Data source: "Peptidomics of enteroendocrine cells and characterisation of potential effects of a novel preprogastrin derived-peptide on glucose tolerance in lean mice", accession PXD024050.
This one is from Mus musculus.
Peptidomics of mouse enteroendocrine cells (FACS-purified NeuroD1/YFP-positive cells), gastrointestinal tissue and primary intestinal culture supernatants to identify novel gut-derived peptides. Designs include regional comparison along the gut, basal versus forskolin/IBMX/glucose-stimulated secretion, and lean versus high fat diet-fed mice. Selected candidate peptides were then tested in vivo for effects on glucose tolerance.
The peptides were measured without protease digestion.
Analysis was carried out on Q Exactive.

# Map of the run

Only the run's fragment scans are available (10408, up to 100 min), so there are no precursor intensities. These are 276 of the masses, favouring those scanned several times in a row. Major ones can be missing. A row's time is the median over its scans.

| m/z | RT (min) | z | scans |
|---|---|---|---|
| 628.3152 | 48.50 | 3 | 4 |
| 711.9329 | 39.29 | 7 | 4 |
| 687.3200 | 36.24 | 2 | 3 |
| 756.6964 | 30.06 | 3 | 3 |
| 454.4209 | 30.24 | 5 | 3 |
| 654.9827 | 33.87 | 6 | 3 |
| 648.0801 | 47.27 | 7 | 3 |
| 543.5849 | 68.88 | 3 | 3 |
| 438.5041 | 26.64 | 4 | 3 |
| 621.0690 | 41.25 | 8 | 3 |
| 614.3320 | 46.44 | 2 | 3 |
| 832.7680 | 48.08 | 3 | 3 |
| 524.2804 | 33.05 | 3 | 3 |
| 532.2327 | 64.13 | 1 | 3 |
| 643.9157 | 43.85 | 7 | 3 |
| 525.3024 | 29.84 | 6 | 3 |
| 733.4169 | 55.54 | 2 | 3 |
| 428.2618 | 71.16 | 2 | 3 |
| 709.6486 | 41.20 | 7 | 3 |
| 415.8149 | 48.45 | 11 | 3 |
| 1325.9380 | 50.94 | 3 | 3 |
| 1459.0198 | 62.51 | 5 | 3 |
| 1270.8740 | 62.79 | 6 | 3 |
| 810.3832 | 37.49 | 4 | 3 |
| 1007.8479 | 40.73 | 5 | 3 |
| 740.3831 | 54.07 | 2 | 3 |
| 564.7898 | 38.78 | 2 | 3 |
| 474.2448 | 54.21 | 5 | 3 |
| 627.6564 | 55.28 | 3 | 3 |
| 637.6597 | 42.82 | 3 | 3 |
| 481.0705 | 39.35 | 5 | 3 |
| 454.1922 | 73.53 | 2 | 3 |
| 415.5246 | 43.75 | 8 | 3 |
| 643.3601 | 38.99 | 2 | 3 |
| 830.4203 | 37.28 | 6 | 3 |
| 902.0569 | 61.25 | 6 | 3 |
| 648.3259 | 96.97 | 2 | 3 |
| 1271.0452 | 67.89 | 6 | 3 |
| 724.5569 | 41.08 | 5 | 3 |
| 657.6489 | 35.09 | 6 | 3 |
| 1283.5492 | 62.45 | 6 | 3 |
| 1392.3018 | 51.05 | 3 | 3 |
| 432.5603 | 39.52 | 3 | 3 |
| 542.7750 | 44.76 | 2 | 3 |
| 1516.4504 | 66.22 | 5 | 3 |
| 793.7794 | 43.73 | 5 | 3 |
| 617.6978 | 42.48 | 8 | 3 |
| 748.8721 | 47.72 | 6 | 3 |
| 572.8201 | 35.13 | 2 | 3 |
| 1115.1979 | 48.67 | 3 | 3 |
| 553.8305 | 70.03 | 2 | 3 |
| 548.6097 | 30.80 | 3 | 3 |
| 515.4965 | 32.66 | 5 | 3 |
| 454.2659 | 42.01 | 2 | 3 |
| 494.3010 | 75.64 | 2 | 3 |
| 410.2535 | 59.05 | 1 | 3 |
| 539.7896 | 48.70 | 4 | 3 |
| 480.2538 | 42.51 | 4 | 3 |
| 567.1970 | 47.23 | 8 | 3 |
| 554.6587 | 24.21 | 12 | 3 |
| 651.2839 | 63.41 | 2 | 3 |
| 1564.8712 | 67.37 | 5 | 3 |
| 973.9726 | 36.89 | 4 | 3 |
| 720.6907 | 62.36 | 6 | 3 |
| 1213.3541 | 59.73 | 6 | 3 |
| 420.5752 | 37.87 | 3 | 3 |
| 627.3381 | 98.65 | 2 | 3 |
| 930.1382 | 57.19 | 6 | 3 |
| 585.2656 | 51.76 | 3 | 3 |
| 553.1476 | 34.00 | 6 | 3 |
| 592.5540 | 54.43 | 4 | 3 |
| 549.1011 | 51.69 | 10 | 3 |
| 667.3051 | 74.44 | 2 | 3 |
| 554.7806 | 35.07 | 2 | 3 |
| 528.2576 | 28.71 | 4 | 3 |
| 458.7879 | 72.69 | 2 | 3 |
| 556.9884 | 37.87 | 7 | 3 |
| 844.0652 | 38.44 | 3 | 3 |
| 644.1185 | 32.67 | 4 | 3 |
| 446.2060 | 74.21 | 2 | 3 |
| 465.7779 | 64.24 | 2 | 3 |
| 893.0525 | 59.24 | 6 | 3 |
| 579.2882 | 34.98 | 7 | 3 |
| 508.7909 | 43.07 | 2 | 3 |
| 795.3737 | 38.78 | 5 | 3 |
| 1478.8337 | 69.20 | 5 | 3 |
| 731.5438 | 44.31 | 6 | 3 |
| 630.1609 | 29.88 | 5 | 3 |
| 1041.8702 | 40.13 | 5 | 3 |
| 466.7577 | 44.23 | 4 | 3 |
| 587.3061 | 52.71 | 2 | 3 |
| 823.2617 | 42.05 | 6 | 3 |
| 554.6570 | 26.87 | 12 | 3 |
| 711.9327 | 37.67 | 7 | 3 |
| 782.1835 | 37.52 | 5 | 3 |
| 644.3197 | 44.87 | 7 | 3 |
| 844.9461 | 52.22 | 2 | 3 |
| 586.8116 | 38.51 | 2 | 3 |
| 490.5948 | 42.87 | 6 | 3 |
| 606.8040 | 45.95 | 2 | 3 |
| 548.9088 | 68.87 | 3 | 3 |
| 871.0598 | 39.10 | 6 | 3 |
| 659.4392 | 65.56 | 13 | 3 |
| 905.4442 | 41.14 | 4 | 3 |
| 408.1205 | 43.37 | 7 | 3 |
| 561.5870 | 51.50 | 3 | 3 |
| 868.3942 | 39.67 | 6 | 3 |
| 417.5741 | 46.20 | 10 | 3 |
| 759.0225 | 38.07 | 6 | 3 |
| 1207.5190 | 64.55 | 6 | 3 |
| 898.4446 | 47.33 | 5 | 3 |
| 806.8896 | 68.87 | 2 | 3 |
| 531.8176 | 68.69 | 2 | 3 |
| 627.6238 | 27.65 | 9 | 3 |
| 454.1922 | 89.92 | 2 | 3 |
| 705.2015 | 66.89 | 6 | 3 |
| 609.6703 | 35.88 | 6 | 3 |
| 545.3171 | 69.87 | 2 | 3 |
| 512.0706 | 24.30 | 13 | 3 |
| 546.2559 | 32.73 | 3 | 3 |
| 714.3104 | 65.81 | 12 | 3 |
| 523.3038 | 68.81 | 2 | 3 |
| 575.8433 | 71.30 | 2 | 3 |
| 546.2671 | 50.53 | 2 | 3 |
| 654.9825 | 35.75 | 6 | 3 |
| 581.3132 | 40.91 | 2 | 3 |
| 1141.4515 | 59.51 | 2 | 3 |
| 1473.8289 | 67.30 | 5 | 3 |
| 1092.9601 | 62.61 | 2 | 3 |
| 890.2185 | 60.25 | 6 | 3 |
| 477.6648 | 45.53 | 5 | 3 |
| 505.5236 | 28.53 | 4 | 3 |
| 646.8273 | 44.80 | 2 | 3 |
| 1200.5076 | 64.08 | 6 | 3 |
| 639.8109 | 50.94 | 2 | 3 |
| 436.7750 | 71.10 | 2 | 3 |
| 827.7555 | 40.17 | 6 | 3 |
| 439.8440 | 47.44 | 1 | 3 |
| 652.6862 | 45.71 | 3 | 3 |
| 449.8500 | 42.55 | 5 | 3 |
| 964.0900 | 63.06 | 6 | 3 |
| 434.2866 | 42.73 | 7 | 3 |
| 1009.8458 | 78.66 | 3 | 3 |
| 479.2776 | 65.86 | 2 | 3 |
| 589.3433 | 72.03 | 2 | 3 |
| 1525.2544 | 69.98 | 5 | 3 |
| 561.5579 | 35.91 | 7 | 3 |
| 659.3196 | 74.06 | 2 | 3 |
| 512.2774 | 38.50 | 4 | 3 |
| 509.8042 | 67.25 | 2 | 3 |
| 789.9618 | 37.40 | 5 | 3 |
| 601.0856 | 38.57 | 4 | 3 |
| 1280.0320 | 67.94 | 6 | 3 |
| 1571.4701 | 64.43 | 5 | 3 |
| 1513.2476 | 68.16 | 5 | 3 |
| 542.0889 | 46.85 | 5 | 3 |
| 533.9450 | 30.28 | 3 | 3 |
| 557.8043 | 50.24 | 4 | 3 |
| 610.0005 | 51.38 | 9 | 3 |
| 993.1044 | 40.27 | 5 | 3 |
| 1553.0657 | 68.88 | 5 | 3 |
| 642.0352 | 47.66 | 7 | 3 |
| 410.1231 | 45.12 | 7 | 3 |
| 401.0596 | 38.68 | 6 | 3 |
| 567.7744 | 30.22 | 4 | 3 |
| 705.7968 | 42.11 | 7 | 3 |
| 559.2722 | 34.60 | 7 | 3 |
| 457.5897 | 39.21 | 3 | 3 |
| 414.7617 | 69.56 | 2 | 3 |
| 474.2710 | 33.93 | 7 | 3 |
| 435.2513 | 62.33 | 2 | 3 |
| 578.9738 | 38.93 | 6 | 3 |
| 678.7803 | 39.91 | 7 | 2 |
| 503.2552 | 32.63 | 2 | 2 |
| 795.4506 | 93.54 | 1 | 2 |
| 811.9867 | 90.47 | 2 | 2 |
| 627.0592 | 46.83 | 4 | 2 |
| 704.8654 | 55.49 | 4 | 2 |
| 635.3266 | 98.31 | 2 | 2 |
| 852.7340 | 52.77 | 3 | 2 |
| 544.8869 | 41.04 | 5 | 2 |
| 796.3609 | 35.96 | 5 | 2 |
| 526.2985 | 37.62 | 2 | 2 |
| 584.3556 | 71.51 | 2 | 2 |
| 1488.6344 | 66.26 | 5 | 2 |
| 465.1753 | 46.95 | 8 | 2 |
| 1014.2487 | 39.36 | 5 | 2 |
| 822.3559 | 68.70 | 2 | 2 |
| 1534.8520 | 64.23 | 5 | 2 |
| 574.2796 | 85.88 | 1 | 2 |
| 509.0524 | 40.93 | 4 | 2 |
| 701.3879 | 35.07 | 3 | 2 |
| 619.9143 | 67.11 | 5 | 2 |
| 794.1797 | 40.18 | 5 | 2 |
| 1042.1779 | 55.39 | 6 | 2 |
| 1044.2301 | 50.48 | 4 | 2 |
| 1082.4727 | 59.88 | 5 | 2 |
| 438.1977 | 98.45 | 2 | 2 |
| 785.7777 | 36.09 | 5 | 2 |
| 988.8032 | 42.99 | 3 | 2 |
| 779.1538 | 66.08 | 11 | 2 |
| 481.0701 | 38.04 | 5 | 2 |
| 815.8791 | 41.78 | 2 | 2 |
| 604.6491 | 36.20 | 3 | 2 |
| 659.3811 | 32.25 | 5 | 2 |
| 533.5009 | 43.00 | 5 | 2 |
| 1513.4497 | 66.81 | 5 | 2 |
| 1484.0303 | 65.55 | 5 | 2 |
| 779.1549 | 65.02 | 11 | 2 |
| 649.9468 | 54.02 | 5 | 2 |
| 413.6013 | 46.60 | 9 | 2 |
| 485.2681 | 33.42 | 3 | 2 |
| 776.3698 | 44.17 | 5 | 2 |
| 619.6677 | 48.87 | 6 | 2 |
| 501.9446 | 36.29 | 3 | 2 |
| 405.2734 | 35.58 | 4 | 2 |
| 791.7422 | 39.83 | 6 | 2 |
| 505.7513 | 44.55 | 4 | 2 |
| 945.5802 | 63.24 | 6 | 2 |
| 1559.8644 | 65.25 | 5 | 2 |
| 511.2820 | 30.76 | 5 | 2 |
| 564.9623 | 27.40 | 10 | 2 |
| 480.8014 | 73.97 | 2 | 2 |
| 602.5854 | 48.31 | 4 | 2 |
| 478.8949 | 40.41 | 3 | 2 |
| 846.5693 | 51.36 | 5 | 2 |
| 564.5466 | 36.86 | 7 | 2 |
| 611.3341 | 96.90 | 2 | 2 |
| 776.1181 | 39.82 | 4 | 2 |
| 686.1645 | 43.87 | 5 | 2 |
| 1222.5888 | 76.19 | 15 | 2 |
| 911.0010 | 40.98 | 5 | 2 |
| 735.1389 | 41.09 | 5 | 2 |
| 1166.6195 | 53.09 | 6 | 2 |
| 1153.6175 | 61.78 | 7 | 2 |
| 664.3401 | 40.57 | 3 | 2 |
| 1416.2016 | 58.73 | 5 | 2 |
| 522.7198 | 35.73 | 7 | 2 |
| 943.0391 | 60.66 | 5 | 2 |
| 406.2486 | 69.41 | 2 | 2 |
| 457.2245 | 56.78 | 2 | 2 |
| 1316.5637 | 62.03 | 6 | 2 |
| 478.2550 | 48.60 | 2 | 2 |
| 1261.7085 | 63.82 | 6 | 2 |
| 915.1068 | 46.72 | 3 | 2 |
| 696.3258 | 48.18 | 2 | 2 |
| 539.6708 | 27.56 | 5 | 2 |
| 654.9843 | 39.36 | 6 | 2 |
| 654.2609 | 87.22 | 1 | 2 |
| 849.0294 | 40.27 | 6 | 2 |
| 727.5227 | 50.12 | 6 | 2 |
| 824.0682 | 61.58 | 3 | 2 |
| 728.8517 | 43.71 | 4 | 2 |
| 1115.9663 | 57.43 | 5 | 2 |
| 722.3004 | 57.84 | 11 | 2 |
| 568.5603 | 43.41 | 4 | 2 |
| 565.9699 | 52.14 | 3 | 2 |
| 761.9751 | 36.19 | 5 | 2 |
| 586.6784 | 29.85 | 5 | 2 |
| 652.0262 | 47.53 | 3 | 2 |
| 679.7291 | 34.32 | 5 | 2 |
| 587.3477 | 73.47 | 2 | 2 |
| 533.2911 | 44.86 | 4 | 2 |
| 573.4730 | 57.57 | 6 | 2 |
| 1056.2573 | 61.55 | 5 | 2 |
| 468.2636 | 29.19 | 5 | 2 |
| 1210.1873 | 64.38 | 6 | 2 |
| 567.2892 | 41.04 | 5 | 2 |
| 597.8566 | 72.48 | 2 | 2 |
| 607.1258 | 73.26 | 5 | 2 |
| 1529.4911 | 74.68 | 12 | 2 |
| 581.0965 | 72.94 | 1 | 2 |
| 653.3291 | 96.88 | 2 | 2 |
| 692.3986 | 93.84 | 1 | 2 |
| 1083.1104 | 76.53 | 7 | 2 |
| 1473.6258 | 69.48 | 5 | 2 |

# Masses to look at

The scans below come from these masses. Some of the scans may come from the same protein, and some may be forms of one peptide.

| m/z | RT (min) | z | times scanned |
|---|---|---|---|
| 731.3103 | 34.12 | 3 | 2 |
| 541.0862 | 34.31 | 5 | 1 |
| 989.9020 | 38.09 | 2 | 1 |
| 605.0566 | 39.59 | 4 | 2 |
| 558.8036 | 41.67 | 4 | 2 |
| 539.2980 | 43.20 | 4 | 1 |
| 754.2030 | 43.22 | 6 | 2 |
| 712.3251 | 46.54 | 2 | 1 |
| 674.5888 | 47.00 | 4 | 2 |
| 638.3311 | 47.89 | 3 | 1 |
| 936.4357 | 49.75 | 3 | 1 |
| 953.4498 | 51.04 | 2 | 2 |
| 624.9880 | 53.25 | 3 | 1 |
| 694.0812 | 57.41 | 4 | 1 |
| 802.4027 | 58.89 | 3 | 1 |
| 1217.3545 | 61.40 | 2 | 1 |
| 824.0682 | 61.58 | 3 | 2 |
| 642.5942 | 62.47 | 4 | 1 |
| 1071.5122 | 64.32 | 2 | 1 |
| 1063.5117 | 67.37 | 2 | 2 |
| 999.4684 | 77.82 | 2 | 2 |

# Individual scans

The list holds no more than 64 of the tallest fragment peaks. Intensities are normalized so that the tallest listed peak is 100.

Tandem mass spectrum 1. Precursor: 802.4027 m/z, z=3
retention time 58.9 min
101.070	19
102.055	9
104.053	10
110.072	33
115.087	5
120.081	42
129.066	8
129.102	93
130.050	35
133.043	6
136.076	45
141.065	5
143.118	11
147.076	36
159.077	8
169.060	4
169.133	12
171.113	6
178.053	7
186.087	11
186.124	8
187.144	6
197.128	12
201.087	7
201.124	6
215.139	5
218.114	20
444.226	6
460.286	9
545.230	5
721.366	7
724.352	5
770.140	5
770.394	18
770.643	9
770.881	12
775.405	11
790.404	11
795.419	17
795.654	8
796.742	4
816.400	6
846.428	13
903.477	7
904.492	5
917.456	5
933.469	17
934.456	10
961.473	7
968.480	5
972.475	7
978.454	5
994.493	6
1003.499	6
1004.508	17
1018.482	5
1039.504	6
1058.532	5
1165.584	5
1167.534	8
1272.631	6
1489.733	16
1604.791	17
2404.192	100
Interpretation: SAMKTLASLFSTYASAEADGGAKK (90%)
Source protein: Myosin-8 (Myh8, P13542)
Identified fragments: 102.055 [imm(E)], 104.053 [imm(M)], 120.081 [imm(F)], 129.102 [y1-H2O], 136.076 [imm(Y)], 141.065 [b2-H2O], 159.077 [b2], 186.087 [internal-GGA], 460.286 [y5], 775.405 [y8], 790.404 [b8], 796.742 [precursor-NH3+++], 846.428 [y9], 933.469 [y10], 994.493 [y20++], 1004.508 [y11], 1058.532 [y21++]

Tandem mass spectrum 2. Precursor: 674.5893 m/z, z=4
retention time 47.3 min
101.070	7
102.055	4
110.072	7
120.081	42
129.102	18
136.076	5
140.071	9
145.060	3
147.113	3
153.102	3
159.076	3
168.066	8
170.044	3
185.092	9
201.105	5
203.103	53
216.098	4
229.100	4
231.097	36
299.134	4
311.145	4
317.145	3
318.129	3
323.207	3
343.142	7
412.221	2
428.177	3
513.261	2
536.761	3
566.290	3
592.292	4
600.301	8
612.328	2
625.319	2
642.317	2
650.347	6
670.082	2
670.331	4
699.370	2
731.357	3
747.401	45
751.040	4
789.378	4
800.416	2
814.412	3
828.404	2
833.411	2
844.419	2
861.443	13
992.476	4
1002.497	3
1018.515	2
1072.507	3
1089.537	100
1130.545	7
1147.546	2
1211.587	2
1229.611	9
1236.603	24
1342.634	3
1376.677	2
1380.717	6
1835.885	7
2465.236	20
Interpretation: TESGATLTVKEDQVFPMNPPKYDK (90%)
Source protein: Myosin-8 (Myh8, P13542)
Identified fragments: 101.070 [imm(Q)], 102.055 [imm(E)], 120.081 [imm(F)], 129.102 [y1-H2O], 136.076 [imm(Y)], 145.060 [internal-SG], 147.113 [y1], 201.105 [internal-PM-CO], 203.103 [a2], 216.098 [internal-SGA], 229.100 [internal-PM], 231.097 [b2], 317.145 [internal-SGAT], 318.129 [b3], 323.207 [internal-PPK], 343.142 [internal-PMN], 428.177 [b5-H2O], 536.761 [y9-NH3++], 650.347 [y5], 670.082 [precursor-H2O++++], 670.331 [precursor-NH3++++], 747.401 [y6], 844.419 [y7-NH3], 861.443 [y7], 992.476 [y8], 1018.515 [y17++], 1072.507 [y9-NH3], 1089.537 [y9], 1236.603 [y10], 1342.634 [b13-H2O], 1835.885 [y15], 2465.236 [y22]

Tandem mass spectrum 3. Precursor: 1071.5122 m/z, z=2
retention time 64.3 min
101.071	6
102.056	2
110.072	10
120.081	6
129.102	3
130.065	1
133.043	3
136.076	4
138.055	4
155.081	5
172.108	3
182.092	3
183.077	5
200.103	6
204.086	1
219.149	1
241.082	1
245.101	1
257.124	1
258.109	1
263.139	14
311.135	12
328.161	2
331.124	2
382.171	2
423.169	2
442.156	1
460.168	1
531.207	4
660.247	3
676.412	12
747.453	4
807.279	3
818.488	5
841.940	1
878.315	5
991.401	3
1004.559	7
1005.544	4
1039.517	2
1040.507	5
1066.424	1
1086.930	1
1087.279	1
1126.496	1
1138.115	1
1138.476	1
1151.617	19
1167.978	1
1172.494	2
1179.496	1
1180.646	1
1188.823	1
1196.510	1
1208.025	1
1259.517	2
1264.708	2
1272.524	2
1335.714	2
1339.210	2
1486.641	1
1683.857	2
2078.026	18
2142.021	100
Interpretation: [Acetyl]-SAGSDAEM[Oxidation]AIFGEAAPYLRK (99%)
Source protein: Myosin-8 (Myh8, P13542)
Identified fragments: 102.056 [a1], 120.081 [imm(F)], 129.102 [y1-H2O], 136.076 [imm(Y)], 183.077 [b2-H2O], 258.109 [b3], 331.124 [internal-AGSD], 442.156 [b5-H2O], 460.168 [b5], 531.207 [b6], 660.247 [b7], 676.412 [y5], 747.453 [y6], 807.279 [b8], 818.488 [y7], 841.940 [y15++], 878.315 [b9], 991.401 [b10], 1004.559 [y9], 1039.517 [precursor-CH4SO++], 1138.476 [b11], 1151.617 [y10], 1264.708 [y11], 2142.021 [precursor]

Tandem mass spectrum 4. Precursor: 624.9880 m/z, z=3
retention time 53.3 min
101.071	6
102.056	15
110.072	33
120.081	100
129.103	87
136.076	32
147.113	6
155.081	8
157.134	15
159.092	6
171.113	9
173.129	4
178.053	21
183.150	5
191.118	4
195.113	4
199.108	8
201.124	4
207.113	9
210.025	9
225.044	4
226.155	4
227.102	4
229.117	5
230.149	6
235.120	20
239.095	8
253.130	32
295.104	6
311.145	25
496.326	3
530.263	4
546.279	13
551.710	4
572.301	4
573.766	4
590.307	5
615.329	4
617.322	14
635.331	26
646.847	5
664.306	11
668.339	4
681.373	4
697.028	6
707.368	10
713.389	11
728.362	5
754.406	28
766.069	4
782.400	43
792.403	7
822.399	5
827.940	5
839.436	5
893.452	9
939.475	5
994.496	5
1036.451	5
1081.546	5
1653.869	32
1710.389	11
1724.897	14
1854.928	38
Interpretation: RMFLSFPTTKTYFPH (99%)
Source protein: Hemoglobin subunit alpha (HBA, P01966, Bos taurus) (or a close relative), a common contaminant
Identified fragments: 110.072 [imm(H)], 120.081 [imm(F)], 136.076 [imm(Y)], 235.120 [y2-H2O], 253.130 [y2], 546.279 [y9++], 617.322 [b5-H2O], 635.331 [b5], 646.847 [b11-H2O++], 664.306 [y5], 754.406 [a6], 782.400 [b6], 792.403 [y6], 893.452 [y7], 994.496 [y8], 1081.546 [b9]

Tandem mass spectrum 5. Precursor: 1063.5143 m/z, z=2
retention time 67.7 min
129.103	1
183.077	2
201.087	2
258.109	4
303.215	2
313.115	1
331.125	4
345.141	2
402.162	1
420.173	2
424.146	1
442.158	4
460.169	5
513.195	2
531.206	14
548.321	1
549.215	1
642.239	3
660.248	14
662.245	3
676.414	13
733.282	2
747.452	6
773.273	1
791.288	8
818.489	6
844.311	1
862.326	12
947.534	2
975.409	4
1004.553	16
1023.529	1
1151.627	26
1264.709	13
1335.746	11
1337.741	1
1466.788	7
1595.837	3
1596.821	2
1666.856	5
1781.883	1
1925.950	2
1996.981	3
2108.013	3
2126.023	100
Compared with scan 3, the neutral mass is about 16.00 Da lighter. Recurring here: scan 3's b6, b7, y5, y6, y7, y9, y10 and y11. Moved by the same mass: that scan's b8 to 791.288, b9 to 862.326, b10 to 975.409.
Interpretation: [Acetyl]-SAGSDAEMAIFGEAAPYLRK (99%)
Source protein: Myosin-8 (Myh8, P13542)
Identified fragments: 129.103 [y1-H2O], 183.077 [b2-H2O], 201.087 [b2], 258.109 [b3], 303.215 [y2], 331.125 [internal-AGSD], 345.141 [b4], 442.158 [b5-H2O], 460.169 [b5], 513.195 [b6-H2O], 531.206 [b6], 642.239 [b7-H2O], 660.248 [b7], 676.414 [y5], 747.452 [y6], 773.273 [b8-H2O], 791.288 [b8], 818.489 [y7], 844.311 [b9-H2O], 862.326 [b9], 947.534 [y8], 975.409 [b10], 1004.553 [y9], 1151.627 [y10], 1264.709 [y11], 1335.746 [y12], 1466.788 [y13], 1595.837 [y14], 1666.856 [y15], 1781.883 [y16], 1925.950 [y18], 1996.981 [y19], 2126.023 [precursor]

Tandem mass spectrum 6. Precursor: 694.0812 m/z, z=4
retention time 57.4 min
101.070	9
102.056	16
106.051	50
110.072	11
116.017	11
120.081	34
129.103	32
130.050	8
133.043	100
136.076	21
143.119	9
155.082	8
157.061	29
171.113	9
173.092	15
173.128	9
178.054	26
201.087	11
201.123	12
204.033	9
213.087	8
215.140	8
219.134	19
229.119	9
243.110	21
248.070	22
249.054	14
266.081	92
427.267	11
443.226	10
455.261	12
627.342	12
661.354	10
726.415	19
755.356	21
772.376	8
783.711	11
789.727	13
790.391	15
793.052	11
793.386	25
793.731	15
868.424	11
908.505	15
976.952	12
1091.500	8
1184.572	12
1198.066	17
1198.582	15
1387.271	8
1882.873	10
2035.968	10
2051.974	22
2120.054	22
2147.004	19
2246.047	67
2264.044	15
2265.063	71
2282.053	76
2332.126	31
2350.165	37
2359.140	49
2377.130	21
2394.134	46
Interpretation: EASNC[Carbamidomethyl]FTIRHFENKFAVETLIC[Carbamidomethyl]S (90%)
Source protein: Integral membrane protein 2B (Itm2b, O89051)
Identified fragments: 102.056 [a1], 106.051 [y1], 110.072 [imm(H)], 120.081 [imm(F)], 133.043 [imm(C(cam))], 173.092 [a2], 201.087 [b2], 248.070 [y2-H2O], 266.081 [y2], 976.952 [b16++], 1198.066 [b20++], 2051.974 [b17], 2264.044 [b19-H2O], 2265.063 [b19-NH3], 2282.053 [b19], 2377.130 [b20-H2O]

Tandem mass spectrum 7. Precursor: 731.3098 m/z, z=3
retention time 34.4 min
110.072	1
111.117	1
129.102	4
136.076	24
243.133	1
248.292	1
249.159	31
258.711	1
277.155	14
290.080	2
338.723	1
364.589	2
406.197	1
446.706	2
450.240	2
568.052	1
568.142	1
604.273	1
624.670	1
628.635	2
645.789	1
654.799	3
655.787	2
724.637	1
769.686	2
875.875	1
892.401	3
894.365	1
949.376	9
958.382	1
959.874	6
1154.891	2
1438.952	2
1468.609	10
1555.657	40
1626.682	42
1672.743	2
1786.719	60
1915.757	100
Interpretation: YLEC[Carbamidomethyl]ASC[Carbamidomethyl]TSLDQSC[Carbamidomethyl]ERGR (90%)
Source protein: Urokinase plasminogen activator surface receptor (Plaur, P35456)
Identified fragments: 136.076 [imm(Y)], 243.133 [internal-LE], 249.159 [a2], 277.155 [b2], 290.080 [internal-EC[Carbamidomethyl]], 406.197 [b3], 446.706 [y7++], 604.273 [y10++], 645.789 [y11-H2O++], 654.799 [y11++], 892.401 [y7], 949.376 [y16-H2O++], 958.382 [y16++], 1468.609 [y12], 1555.657 [y13], 1626.682 [y14], 1786.719 [y15], 1915.757 [y16]

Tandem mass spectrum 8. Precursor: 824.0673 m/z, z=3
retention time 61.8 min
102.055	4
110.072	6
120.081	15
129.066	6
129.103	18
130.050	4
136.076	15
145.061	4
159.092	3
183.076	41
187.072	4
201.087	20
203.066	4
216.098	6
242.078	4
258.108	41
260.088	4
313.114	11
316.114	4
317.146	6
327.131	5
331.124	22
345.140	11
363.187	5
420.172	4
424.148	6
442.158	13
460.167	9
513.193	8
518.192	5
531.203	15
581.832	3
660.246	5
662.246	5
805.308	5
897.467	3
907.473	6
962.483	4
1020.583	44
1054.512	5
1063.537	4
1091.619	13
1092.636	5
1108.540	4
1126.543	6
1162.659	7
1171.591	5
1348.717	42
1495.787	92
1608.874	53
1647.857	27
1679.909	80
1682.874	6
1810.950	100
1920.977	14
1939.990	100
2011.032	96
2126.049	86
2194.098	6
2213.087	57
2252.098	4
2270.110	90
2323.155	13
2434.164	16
Against scan 5, the neutral mass is about 344.17 Da heavier. Recurring here: scan 5's b2, b3, b4, b5, b6 and b7. Shifted by that mass: that scan's y5 to 1020.583 (y8 here), y6 to 1091.619 (y9 here), y7 to 1162.659 (y10 here), y9 to 1348.717 (y12 here), y10 to 1495.787 (y13 here).
Interpretation: [Acetyl]-SAGSDAEMAIFGEAAPYLRKSEK (99%)
Source protein: Myosin-8 (Myh8, P13542)
Identified fragments: 102.055 [a1], 120.081 [imm(F)], 129.066 [internal-AG], 129.103 [y1-H2O], 130.050 [b1], 136.076 [imm(Y)], 145.061 [internal-GS], 183.076 [b2-H2O], 187.072 [internal-DA], 201.087 [b2], 203.066 [internal-SD], 216.098 [internal-AGS], 242.078 [internal-GSD-H2O], 258.108 [b3], 260.088 [internal-GSD], 316.114 [internal-DAE], 317.146 [a4], 327.131 [b4-H2O], 331.124 [internal-AGSD], 345.140 [b4], 363.187 [y3], 442.158 [b5-H2O], 460.167 [b5], 513.193 [b6-H2O], 531.203 [b6], 581.832 [y10++], 660.246 [b7], 897.467 [y16-NH3++], 1020.583 [y8], 1054.512 [b20++], 1063.537 [y19++], 1091.619 [y9], 1162.659 [y10], 1348.717 [y12], 1495.787 [y13], 1608.874 [y14], 1679.909 [y15], 1810.950 [y16], 1939.990 [y17], 2011.032 [y18], 2126.049 [y19], 2213.087 [y20], 2252.098 [y21-H2O], 2270.110 [y21], 2323.155 [y22-H2O]

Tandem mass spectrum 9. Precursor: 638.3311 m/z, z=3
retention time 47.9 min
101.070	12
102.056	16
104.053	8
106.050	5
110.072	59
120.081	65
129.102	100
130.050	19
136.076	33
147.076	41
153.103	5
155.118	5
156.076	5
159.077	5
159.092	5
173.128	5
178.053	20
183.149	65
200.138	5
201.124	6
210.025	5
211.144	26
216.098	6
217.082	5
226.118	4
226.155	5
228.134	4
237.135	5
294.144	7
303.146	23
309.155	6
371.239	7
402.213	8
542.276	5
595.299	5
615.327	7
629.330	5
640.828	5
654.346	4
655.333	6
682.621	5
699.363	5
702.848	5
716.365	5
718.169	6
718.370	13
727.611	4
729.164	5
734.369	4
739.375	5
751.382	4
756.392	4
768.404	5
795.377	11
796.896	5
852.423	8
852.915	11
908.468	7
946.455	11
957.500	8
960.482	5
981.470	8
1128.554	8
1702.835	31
Interpretation: PILNSNEAKTVQTDVHF (90%)
Source protein: Integrin alpha-6 (Itga6, Q61739)
Identified fragments: 101.070 [imm(Q)], 102.056 [imm(E)], 110.072 [imm(H)], 120.081 [imm(F)], 183.149 [a2], 211.144 [b2], 303.146 [y2], 402.213 [y3], 756.392 [b14++], 768.404 [b7], 795.377 [y14++], 908.468 [y16++], 946.455 [y8], 1128.554 [y10-NH3], 1702.835 [y15]

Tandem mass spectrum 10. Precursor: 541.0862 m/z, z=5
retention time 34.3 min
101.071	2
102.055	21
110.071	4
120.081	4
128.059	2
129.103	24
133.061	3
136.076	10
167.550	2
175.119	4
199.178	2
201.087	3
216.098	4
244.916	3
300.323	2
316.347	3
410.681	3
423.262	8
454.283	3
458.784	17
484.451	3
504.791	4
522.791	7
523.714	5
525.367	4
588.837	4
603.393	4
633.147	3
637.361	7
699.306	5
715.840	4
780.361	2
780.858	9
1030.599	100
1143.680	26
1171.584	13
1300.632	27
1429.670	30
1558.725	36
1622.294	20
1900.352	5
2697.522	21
Interpretation: IKEVTERAEDEEEINAELTAKKR (90%)
Source protein: Myosin-8 (Myh8, P13542) (or a close relative)
Identified fragments: 102.055 [imm(E)], 175.119 [y1], 201.087 [internal-AE], 423.262 [y7++], 458.784 [y8++], 603.393 [y5], 1030.599 [y9], 1143.680 [y10], 1171.584 [b10], 1300.632 [b11], 1429.670 [b12], 1558.725 [b13]

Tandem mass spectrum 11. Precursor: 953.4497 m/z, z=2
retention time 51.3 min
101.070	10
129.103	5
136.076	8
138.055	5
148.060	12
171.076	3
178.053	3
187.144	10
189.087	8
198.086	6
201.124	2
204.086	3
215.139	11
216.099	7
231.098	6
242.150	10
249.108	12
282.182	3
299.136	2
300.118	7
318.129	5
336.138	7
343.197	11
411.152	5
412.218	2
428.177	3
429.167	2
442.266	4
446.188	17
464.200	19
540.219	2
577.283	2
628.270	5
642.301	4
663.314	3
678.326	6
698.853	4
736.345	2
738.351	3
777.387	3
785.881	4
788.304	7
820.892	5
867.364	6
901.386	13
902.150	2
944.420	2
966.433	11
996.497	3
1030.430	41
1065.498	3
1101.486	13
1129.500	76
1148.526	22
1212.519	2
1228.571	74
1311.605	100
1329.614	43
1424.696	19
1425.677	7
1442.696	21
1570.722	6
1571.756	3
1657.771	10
Interpretation: YPTEHC[Carbamidomethyl]IEVVTLQSTE (99%)
Source protein: Urokinase plasminogen activator surface receptor (Plaur, P35456)
Identified fragments: 101.070 [imm(Q)], 136.076 [imm(Y)], 148.060 [y1], 171.076 [internal-ST-H2O], 187.144 [internal-TL-CO], 189.087 [internal-ST], 198.086 [internal-QS-H2O], 201.124 [internal-VT], 215.139 [internal-TL], 216.099 [internal-QS], 231.098 [y2-H2O], 242.150 [internal-LQ], 249.108 [y2], 318.129 [y3-H2O], 336.138 [y3], 343.197 [internal-TLQ], 442.266 [internal-VTLQ], 446.188 [y4-H2O], 464.200 [y4], 577.283 [y5], 628.270 [b5], 678.326 [y6], 777.387 [y7], 785.881 [b13++], 788.304 [b6], 820.892 [b14-NH3++], 901.386 [b7], 1030.430 [b8], 1129.500 [b9], 1228.571 [b10], 1311.605 [b11-H2O], 1329.614 [b11], 1424.696 [b12-H2O], 1442.696 [b12], 1657.771 [b14]

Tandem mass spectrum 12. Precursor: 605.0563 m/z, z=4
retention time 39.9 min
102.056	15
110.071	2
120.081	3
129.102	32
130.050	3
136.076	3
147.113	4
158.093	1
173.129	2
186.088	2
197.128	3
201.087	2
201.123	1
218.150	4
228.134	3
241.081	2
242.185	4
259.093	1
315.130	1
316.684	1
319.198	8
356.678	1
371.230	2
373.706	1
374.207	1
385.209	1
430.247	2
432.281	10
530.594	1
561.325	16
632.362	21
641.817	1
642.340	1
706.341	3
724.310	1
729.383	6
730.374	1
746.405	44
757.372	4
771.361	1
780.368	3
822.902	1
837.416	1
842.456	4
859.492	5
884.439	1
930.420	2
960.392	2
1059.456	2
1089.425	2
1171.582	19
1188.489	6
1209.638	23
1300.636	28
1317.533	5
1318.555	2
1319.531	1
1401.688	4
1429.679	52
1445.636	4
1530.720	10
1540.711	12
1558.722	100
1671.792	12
Compared with scan 10, the neutral mass is about 284.20 Da lighter. Recurring here: that scan's b11, b12 and b13. Moved by the same mass, divided by the ion's charge: scan 10's y5 to 319.198 (y3 here), y8++ to 316.684 (y6++ here), y9 to 746.405 (y7 here), y10 to 859.492 (y8 here).
Interpretation: IKEVTERAEDEEEINAELTAK (99%)
Source protein: Myosin-8 (Myh8, P13542) (or a close relative)
Identified fragments: 102.056 [imm(E)], 129.102 [y1-H2O], 147.113 [y1], 158.093 [internal-NA-CO], 186.088 [internal-NA], 201.087 [internal-AE], 201.123 [y2-NH3], 218.150 [y2], 228.134 [internal-IN], 241.081 [internal-EE-H2O], 242.185 [b2], 259.093 [internal-EE], 315.130 [internal-NAE], 316.684 [y6++], 319.198 [y3], 371.230 [b3], 373.706 [y7++], 430.247 [y8++], 432.281 [y4], 561.325 [y5], 632.362 [y6], 641.817 [b11-H2O++], 706.341 [b12-H2O++], 729.383 [y7-NH3], 746.405 [y7], 842.456 [y8-NH3], 859.492 [y8], 1300.636 [b11], 1401.688 [a12], 1429.679 [b12], 1530.720 [a13], 1540.711 [b13-H2O], 1558.722 [b13], 1671.792 [b14]

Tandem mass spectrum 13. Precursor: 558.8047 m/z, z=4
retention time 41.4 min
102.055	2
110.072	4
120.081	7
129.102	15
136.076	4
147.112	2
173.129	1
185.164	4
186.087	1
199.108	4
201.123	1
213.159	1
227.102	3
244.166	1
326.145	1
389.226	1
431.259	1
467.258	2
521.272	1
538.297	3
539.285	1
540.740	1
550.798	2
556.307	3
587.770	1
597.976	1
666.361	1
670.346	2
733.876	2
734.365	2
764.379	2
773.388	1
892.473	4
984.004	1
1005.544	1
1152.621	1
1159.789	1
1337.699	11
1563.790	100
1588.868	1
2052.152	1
Interpretation: VLNASAIPEGQFIDSKKASEK (99%)
Source protein: Myosin-8 (Myh8, P13542) (or a close relative)
Identified fragments: 102.055 [imm(E)], 120.081 [imm(F)], 129.102 [y1-H2O], 147.112 [y1], 185.164 [a2], 186.087 [internal-NA], 199.108 [internal-PE-CO], 213.159 [b2], 227.102 [internal-PE], 389.226 [y7++], 467.258 [b5-H2O], 538.297 [b6-H2O], 539.285 [b6-NH3], 556.307 [b6], 733.876 [y13++], 773.388 [y14-H2O++], 892.473 [y8], 1005.544 [y9], 1152.621 [y10], 1337.699 [y12], 1563.790 [y14]

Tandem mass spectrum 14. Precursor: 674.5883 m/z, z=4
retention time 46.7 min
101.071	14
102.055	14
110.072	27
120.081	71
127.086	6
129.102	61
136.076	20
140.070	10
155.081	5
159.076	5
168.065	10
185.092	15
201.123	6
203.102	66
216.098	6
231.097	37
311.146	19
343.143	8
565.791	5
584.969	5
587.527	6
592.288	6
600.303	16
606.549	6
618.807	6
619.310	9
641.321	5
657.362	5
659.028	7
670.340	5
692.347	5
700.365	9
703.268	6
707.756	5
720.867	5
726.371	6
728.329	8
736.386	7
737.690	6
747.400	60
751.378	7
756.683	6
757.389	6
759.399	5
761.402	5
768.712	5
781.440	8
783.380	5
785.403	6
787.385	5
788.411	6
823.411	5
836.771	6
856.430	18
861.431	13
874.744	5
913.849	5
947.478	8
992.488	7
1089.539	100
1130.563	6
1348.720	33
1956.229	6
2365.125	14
The same precursor as scan 2. Shared peaks include that scan's b2, y6, y8 and y9.
Interpretation: TESGATLTVKEDQVFPMNPPKYDK (90%)
Source protein: Myosin-8 (Myh8, P13542)
Identified fragments: 101.071 [imm(Q)], 102.055 [imm(E)], 120.081 [imm(F)], 129.102 [y1-H2O], 136.076 [imm(Y)], 201.123 [internal-TV], 203.102 [a2], 216.098 [internal-SGA], 231.097 [b2], 343.143 [internal-PMN], 618.807 [y10++], 747.400 [y6], 992.488 [y8], 1089.539 [y9]

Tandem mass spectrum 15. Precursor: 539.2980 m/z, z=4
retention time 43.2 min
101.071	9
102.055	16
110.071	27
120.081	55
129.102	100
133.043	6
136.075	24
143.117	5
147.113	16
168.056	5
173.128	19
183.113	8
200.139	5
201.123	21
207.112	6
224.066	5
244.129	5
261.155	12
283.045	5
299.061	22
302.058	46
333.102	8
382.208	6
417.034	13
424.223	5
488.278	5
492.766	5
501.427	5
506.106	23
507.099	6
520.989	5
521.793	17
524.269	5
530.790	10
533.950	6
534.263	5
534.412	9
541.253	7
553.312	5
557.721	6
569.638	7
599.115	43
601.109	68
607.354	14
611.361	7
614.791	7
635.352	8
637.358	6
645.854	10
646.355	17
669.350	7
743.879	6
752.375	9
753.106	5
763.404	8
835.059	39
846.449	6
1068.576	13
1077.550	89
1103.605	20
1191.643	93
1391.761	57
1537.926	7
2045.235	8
Interpretation: KKGSSFQTVSALFRENLNK (90%)
Source protein: Myosin-8 (Myh8, P13542) (or a close relative)
Identified fragments: 101.071 [imm(Q)], 102.055 [imm(E)], 120.081 [imm(F)], 129.102 [b2++], 147.113 [y1], 244.129 [y2-NH3], 261.155 [y2], 382.208 [b7++], 424.223 [b8-NH3++], 488.278 [b5], 607.354 [a6], 635.352 [b6], 645.854 [y11++], 763.404 [b7], 846.449 [b8-H2O], 1191.643 [y10], 1391.761 [y12]

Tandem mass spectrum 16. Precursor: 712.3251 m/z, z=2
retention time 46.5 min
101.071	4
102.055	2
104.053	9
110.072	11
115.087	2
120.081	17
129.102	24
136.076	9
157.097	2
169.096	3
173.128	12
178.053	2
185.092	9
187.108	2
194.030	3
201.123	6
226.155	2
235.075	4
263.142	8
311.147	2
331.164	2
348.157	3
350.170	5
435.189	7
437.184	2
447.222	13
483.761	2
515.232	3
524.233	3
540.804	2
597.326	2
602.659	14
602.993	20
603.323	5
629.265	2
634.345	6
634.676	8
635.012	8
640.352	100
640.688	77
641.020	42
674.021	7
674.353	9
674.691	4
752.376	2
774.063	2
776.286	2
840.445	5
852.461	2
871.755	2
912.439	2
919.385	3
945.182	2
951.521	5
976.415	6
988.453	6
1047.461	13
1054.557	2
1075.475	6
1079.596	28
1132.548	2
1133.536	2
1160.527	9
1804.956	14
Interpretation: no peptide assigned

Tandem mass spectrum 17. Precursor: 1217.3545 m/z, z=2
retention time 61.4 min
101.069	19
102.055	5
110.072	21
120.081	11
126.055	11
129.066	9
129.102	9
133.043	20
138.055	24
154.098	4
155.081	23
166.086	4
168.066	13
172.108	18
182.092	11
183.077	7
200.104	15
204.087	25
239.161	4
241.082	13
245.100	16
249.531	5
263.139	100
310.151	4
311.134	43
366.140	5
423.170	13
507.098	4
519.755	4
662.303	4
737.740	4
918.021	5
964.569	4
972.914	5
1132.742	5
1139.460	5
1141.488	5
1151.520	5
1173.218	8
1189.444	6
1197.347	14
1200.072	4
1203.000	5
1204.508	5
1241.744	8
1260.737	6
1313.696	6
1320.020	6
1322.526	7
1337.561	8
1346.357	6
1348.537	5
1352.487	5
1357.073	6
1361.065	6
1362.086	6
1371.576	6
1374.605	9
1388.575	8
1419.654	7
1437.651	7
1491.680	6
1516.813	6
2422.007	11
Interpretation: no confident match

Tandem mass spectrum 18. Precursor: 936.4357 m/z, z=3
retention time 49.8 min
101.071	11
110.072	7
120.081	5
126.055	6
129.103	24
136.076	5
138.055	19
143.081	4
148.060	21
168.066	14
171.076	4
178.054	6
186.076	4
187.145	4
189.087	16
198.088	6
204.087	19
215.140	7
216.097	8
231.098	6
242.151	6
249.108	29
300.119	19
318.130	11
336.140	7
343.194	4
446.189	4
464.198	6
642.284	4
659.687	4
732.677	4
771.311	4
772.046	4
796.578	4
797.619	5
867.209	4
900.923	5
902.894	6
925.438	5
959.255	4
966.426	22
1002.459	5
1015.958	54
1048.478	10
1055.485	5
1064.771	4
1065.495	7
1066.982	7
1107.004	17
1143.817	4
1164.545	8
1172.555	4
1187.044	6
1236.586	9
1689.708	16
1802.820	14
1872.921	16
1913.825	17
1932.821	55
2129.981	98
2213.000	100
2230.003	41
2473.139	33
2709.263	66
Against scan 11, this peptide measures about 901.40 Da heavier. Recurring here: that scan's y1, y2, y3 and y4. Moved by the same mass, divided by the ion's charge: that scan's b6 to 1689.708 (b13 here), b10 to 2129.981 (b17 here), b13++ to 1236.586 (b20++ here).
Interpretation: EQSLQC[Carbamidomethyl]RYPTEHC[Carbamidomethyl]IEVVTLQSTE (90%)
Source protein: Urokinase plasminogen activator surface receptor (Plaur, P35456)
Identified fragments: 101.071 [imm(Q)], 110.072 [imm(H)], 136.076 [imm(Y)], 148.060 [y1], 171.076 [internal-ST-H2O], 187.145 [internal-TL-CO], 189.087 [internal-ST], 198.088 [internal-QS-H2O], 215.140 [internal-TL], 216.097 [internal-QS], 231.098 [y2-H2O], 242.151 [internal-LQ], 249.108 [y2], 318.130 [y3-H2O], 336.140 [y3], 446.189 [y4-H2O], 464.198 [y4], 966.426 [b15++], 1015.958 [b16++], 1107.004 [b18-H2O++], 1172.555 [b19++], 1236.586 [b20++], 1689.708 [b13], 1913.825 [b15-H2O], 2129.981 [b17], 2213.000 [b18-H2O]

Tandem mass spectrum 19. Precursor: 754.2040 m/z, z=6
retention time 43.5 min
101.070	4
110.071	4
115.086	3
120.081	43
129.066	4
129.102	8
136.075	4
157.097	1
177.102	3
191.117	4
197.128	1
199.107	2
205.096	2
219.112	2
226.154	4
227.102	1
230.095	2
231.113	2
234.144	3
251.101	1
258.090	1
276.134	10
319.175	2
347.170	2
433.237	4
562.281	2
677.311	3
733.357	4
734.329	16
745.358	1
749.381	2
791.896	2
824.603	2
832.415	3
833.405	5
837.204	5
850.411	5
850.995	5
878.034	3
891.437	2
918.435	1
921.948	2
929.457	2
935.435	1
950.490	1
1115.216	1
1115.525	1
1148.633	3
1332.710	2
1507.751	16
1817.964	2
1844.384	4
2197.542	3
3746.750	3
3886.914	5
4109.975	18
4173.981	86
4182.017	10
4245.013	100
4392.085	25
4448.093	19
Interpretation: unassigned

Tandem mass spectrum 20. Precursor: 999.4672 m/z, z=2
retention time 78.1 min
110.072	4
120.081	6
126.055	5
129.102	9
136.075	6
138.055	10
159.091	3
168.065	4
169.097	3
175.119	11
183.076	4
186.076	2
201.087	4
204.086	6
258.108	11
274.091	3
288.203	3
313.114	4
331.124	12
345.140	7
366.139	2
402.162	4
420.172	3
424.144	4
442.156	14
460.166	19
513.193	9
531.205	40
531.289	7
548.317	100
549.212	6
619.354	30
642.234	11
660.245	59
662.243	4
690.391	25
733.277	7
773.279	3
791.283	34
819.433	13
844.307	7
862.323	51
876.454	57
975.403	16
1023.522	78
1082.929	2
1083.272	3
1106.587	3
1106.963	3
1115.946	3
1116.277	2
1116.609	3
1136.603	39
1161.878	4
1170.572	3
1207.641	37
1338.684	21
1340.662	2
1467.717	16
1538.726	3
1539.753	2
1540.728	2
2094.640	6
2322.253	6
Relative to scan 5, this peptide measures about 128.09 Da lighter. Shared peaks include scan 5's b3, b4, b5, b6, b7, b8, b9 and b10. Shifted by that mass: scan 5's y2 to 175.119 (y1 here), y5 to 548.317 (y4 here), y6 to 619.354 (y5 here), y7 to 690.391 (y6 here), y8 to 819.433 (y7 here).
Interpretation: [Acetyl]-SAGSDAEMAIFGEAAPYLR (99%)
Source protein: Myosin-8 (Myh8, P13542)
Identified fragments: 120.081 [imm(F)], 136.075 [imm(Y)], 169.097 [internal-AP], 175.119 [y1], 183.076 [b2-H2O], 201.087 [b2], 258.108 [b3], 288.203 [y2], 331.124 [internal-AGSD], 345.140 [b4], 442.156 [b5-H2O], 460.166 [b5], 513.193 [b6-H2O], 531.205 [b6], 531.289 [y4-NH3], 548.317 [y4], 619.354 [y5], 642.234 [b7-H2O], 660.245 [b7], 690.391 [y6], 773.279 [b8-H2O], 791.283 [b8], 819.433 [y7], 844.307 [b9-H2O], 862.323 [b9], 876.454 [y8], 975.403 [b10], 1023.522 [y9], 1136.603 [y10], 1207.641 [y11], 1338.684 [y12], 1467.717 [y13]

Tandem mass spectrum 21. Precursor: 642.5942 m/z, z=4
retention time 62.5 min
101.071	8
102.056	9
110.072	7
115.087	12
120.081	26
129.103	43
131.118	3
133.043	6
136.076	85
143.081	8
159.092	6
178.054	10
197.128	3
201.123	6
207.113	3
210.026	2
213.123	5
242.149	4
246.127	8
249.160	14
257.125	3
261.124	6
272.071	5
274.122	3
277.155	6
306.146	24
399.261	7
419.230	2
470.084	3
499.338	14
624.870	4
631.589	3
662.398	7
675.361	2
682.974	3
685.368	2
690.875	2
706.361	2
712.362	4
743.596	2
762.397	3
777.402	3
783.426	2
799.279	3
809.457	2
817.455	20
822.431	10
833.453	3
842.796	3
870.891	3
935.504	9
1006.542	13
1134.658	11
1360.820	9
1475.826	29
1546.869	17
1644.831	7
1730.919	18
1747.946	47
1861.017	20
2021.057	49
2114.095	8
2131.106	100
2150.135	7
Interpretation: AAYLQC[Carbamidomethyl]LNSADLLKALC[Carbamidomethyl]YPRVK (99%)
Source protein: Myosin-8 (Myh8, P13542)
Identified fragments: 101.071 [imm(Q)], 115.087 [a2], 129.103 [y1-H2O], 133.043 [imm(C(cam))], 136.076 [imm(Y)], 143.081 [b2], 242.149 [internal-LQ], 246.127 [internal-C[Carbamidomethyl]L-CO], 249.160 [internal-YL-CO], 261.124 [internal-YP], 274.122 [internal-C[Carbamidomethyl]L], 277.155 [internal-YL], 306.146 [b3], 419.230 [b4], 499.338 [y4], 662.398 [y5], 817.455 [y14++], 822.431 [y6], 935.504 [y7], 1006.542 [y8], 1134.658 [y9], 1360.820 [y11], 1475.826 [y12], 1546.869 [y13], 1730.919 [y15-NH3], 1747.946 [y15], 1861.017 [y16], 2021.057 [y17], 2131.106 [y18-H2O]

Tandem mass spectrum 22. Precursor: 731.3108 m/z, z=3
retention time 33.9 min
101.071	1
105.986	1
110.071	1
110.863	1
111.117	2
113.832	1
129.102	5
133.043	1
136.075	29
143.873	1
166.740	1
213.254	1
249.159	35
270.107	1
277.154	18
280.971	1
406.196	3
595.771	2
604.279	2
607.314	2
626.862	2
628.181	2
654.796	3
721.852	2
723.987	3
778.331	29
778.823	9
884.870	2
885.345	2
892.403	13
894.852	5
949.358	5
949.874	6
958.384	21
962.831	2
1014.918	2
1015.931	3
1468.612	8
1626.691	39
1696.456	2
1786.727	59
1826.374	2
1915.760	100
The same precursor as scan 7. Shared peaks include scan 7's y7, y10++, y11++, y12, y14, y15, y16 and y16++.
Interpretation: YLEC[Carbamidomethyl]ASC[Carbamidomethyl]TSLDQSC[Carbamidomethyl]ERGR (99%)
Source protein: Urokinase plasminogen activator surface receptor (Plaur, P35456)
Identified fragments: 101.071 [imm(Q)], 133.043 [imm(C(cam))], 136.075 [imm(Y)], 249.159 [a2], 277.154 [b2], 406.196 [b3], 604.279 [y10++], 654.796 [y11++], 778.331 [y13++], 884.870 [y15-H2O++], 885.345 [y15-NH3++], 892.403 [y7], 949.874 [y16-NH3++], 958.384 [y16++], 1014.918 [y17++], 1468.612 [y12], 1626.691 [y14], 1786.727 [y15], 1915.760 [y16]

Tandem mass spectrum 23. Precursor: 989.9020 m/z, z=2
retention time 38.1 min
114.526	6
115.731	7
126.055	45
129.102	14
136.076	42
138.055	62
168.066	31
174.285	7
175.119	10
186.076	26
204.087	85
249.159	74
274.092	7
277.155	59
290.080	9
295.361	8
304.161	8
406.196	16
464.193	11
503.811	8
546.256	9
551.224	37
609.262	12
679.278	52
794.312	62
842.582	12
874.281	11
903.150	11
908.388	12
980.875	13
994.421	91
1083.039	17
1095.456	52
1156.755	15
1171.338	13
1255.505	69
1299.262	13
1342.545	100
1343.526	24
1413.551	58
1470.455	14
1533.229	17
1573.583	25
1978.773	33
Relative to scan 7, the neutral mass is about 213.12 Da lighter. The peaks in common include that scan's b2 and b3. Moved by the same mass: that scan's y7 to 679.278 (y5 here), y12 to 1255.505 (y10 here), y13 to 1342.545 (y11 here), y14 to 1413.551 (y12 here), y15 to 1573.583 (y13 here).
Interpretation: YLEC[Carbamidomethyl]ASC[Carbamidomethyl]TSLDQSC[Carbamidomethyl]ER (99%)
Source protein: Urokinase plasminogen activator surface receptor (Plaur, P35456)
Identified fragments: 136.076 [imm(Y)], 175.119 [y1], 249.159 [a2], 277.155 [b2], 290.080 [internal-EC[Carbamidomethyl]], 304.161 [y2], 406.196 [b3], 464.193 [y3], 551.224 [y4], 679.278 [y5], 794.312 [y6], 994.421 [y8], 1095.456 [y9], 1255.505 [y10], 1342.545 [y11], 1413.551 [y12], 1573.583 [y13]

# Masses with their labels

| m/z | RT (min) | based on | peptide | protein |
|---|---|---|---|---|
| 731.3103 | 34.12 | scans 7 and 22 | YLEC[Carbamidomethyl]ASC[Carbamidomethyl]TSLDQSC[Carbamidomethyl]ERGR | Plaur |
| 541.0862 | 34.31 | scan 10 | IKEVTERAEDEEEINAELTAKKR | Myh8 (or a close relative) |
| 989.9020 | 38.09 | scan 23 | YLEC[Carbamidomethyl]ASC[Carbamidomethyl]TSLDQSC[Carbamidomethyl]ER | Plaur |
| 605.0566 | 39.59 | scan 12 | IKEVTERAEDEEEINAELTAK | Myh8 (or a close relative) |
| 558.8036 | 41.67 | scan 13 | VLNASAIPEGQFIDSKKASEK | Myh8 (or a close relative) |
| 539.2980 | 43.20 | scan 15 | KKGSSFQTVSALFRENLNK | Myh8 (or a close relative) |
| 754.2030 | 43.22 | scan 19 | unassigned | - |
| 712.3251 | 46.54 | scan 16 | unassigned | - |
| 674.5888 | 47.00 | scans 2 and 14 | TESGATLTVKEDQVFPMNPPKYDK | Myh8 |
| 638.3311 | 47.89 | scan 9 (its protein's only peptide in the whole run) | PILNSNEAKTVQTDVHF | Itga6 (rests on one peptide) |
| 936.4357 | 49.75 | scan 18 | EQSLQC[Carbamidomethyl]RYPTEHC[Carbamidomethyl]IEVVTLQSTE | Plaur |
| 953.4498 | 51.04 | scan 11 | YPTEHC[Carbamidomethyl]IEVVTLQSTE | Plaur |
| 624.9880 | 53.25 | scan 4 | RMFLSFPTTKTYFPH | HBA of Bos taurus (or a close relative), a contaminant |
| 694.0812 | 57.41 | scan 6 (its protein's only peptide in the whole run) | EASNC[Carbamidomethyl]FTIRHFENKFAVETLIC[Carbamidomethyl]S | Itm2b (rests on one peptide) |
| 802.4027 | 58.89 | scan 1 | SAMKTLASLFSTYASAEADGGAKK | Myh8 |
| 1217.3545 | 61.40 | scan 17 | unassigned | - |
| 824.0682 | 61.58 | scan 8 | [Acetyl]-SAGSDAEMAIFGEAAPYLRKSEK | Myh8 |
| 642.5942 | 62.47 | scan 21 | AAYLQC[Carbamidomethyl]LNSADLLKALC[Carbamidomethyl]YPRVK | Myh8 |
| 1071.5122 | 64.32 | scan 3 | [Acetyl]-SAGSDAEM[Oxidation]AIFGEAAPYLRK | Myh8 |
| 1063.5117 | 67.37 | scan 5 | [Acetyl]-SAGSDAEMAIFGEAAPYLRK | Myh8 |
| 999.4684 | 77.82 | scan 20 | [Acetyl]-SAGSDAEMAIFGEAAPYLR | Myh8 |

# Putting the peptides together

- Scans 1, 2, 3, 5, 8, 10, 12, 13, 14, 15, 20 and 21: 10 peptides of Myosin-8 (Myh8, P13542). These scans cover residues 2-24, 66-89, 387-408, 615-638, 642-660, 727-747 and 922-944 of its 1937 residues. 4 of the peptides could also come from a close relative.
- Scans 7, 11, 18, 22 and 23: 4 peptides of Urokinase plasminogen activator surface receptor (Plaur, P35456). These scans cover residues 116-156 of its 327 residues.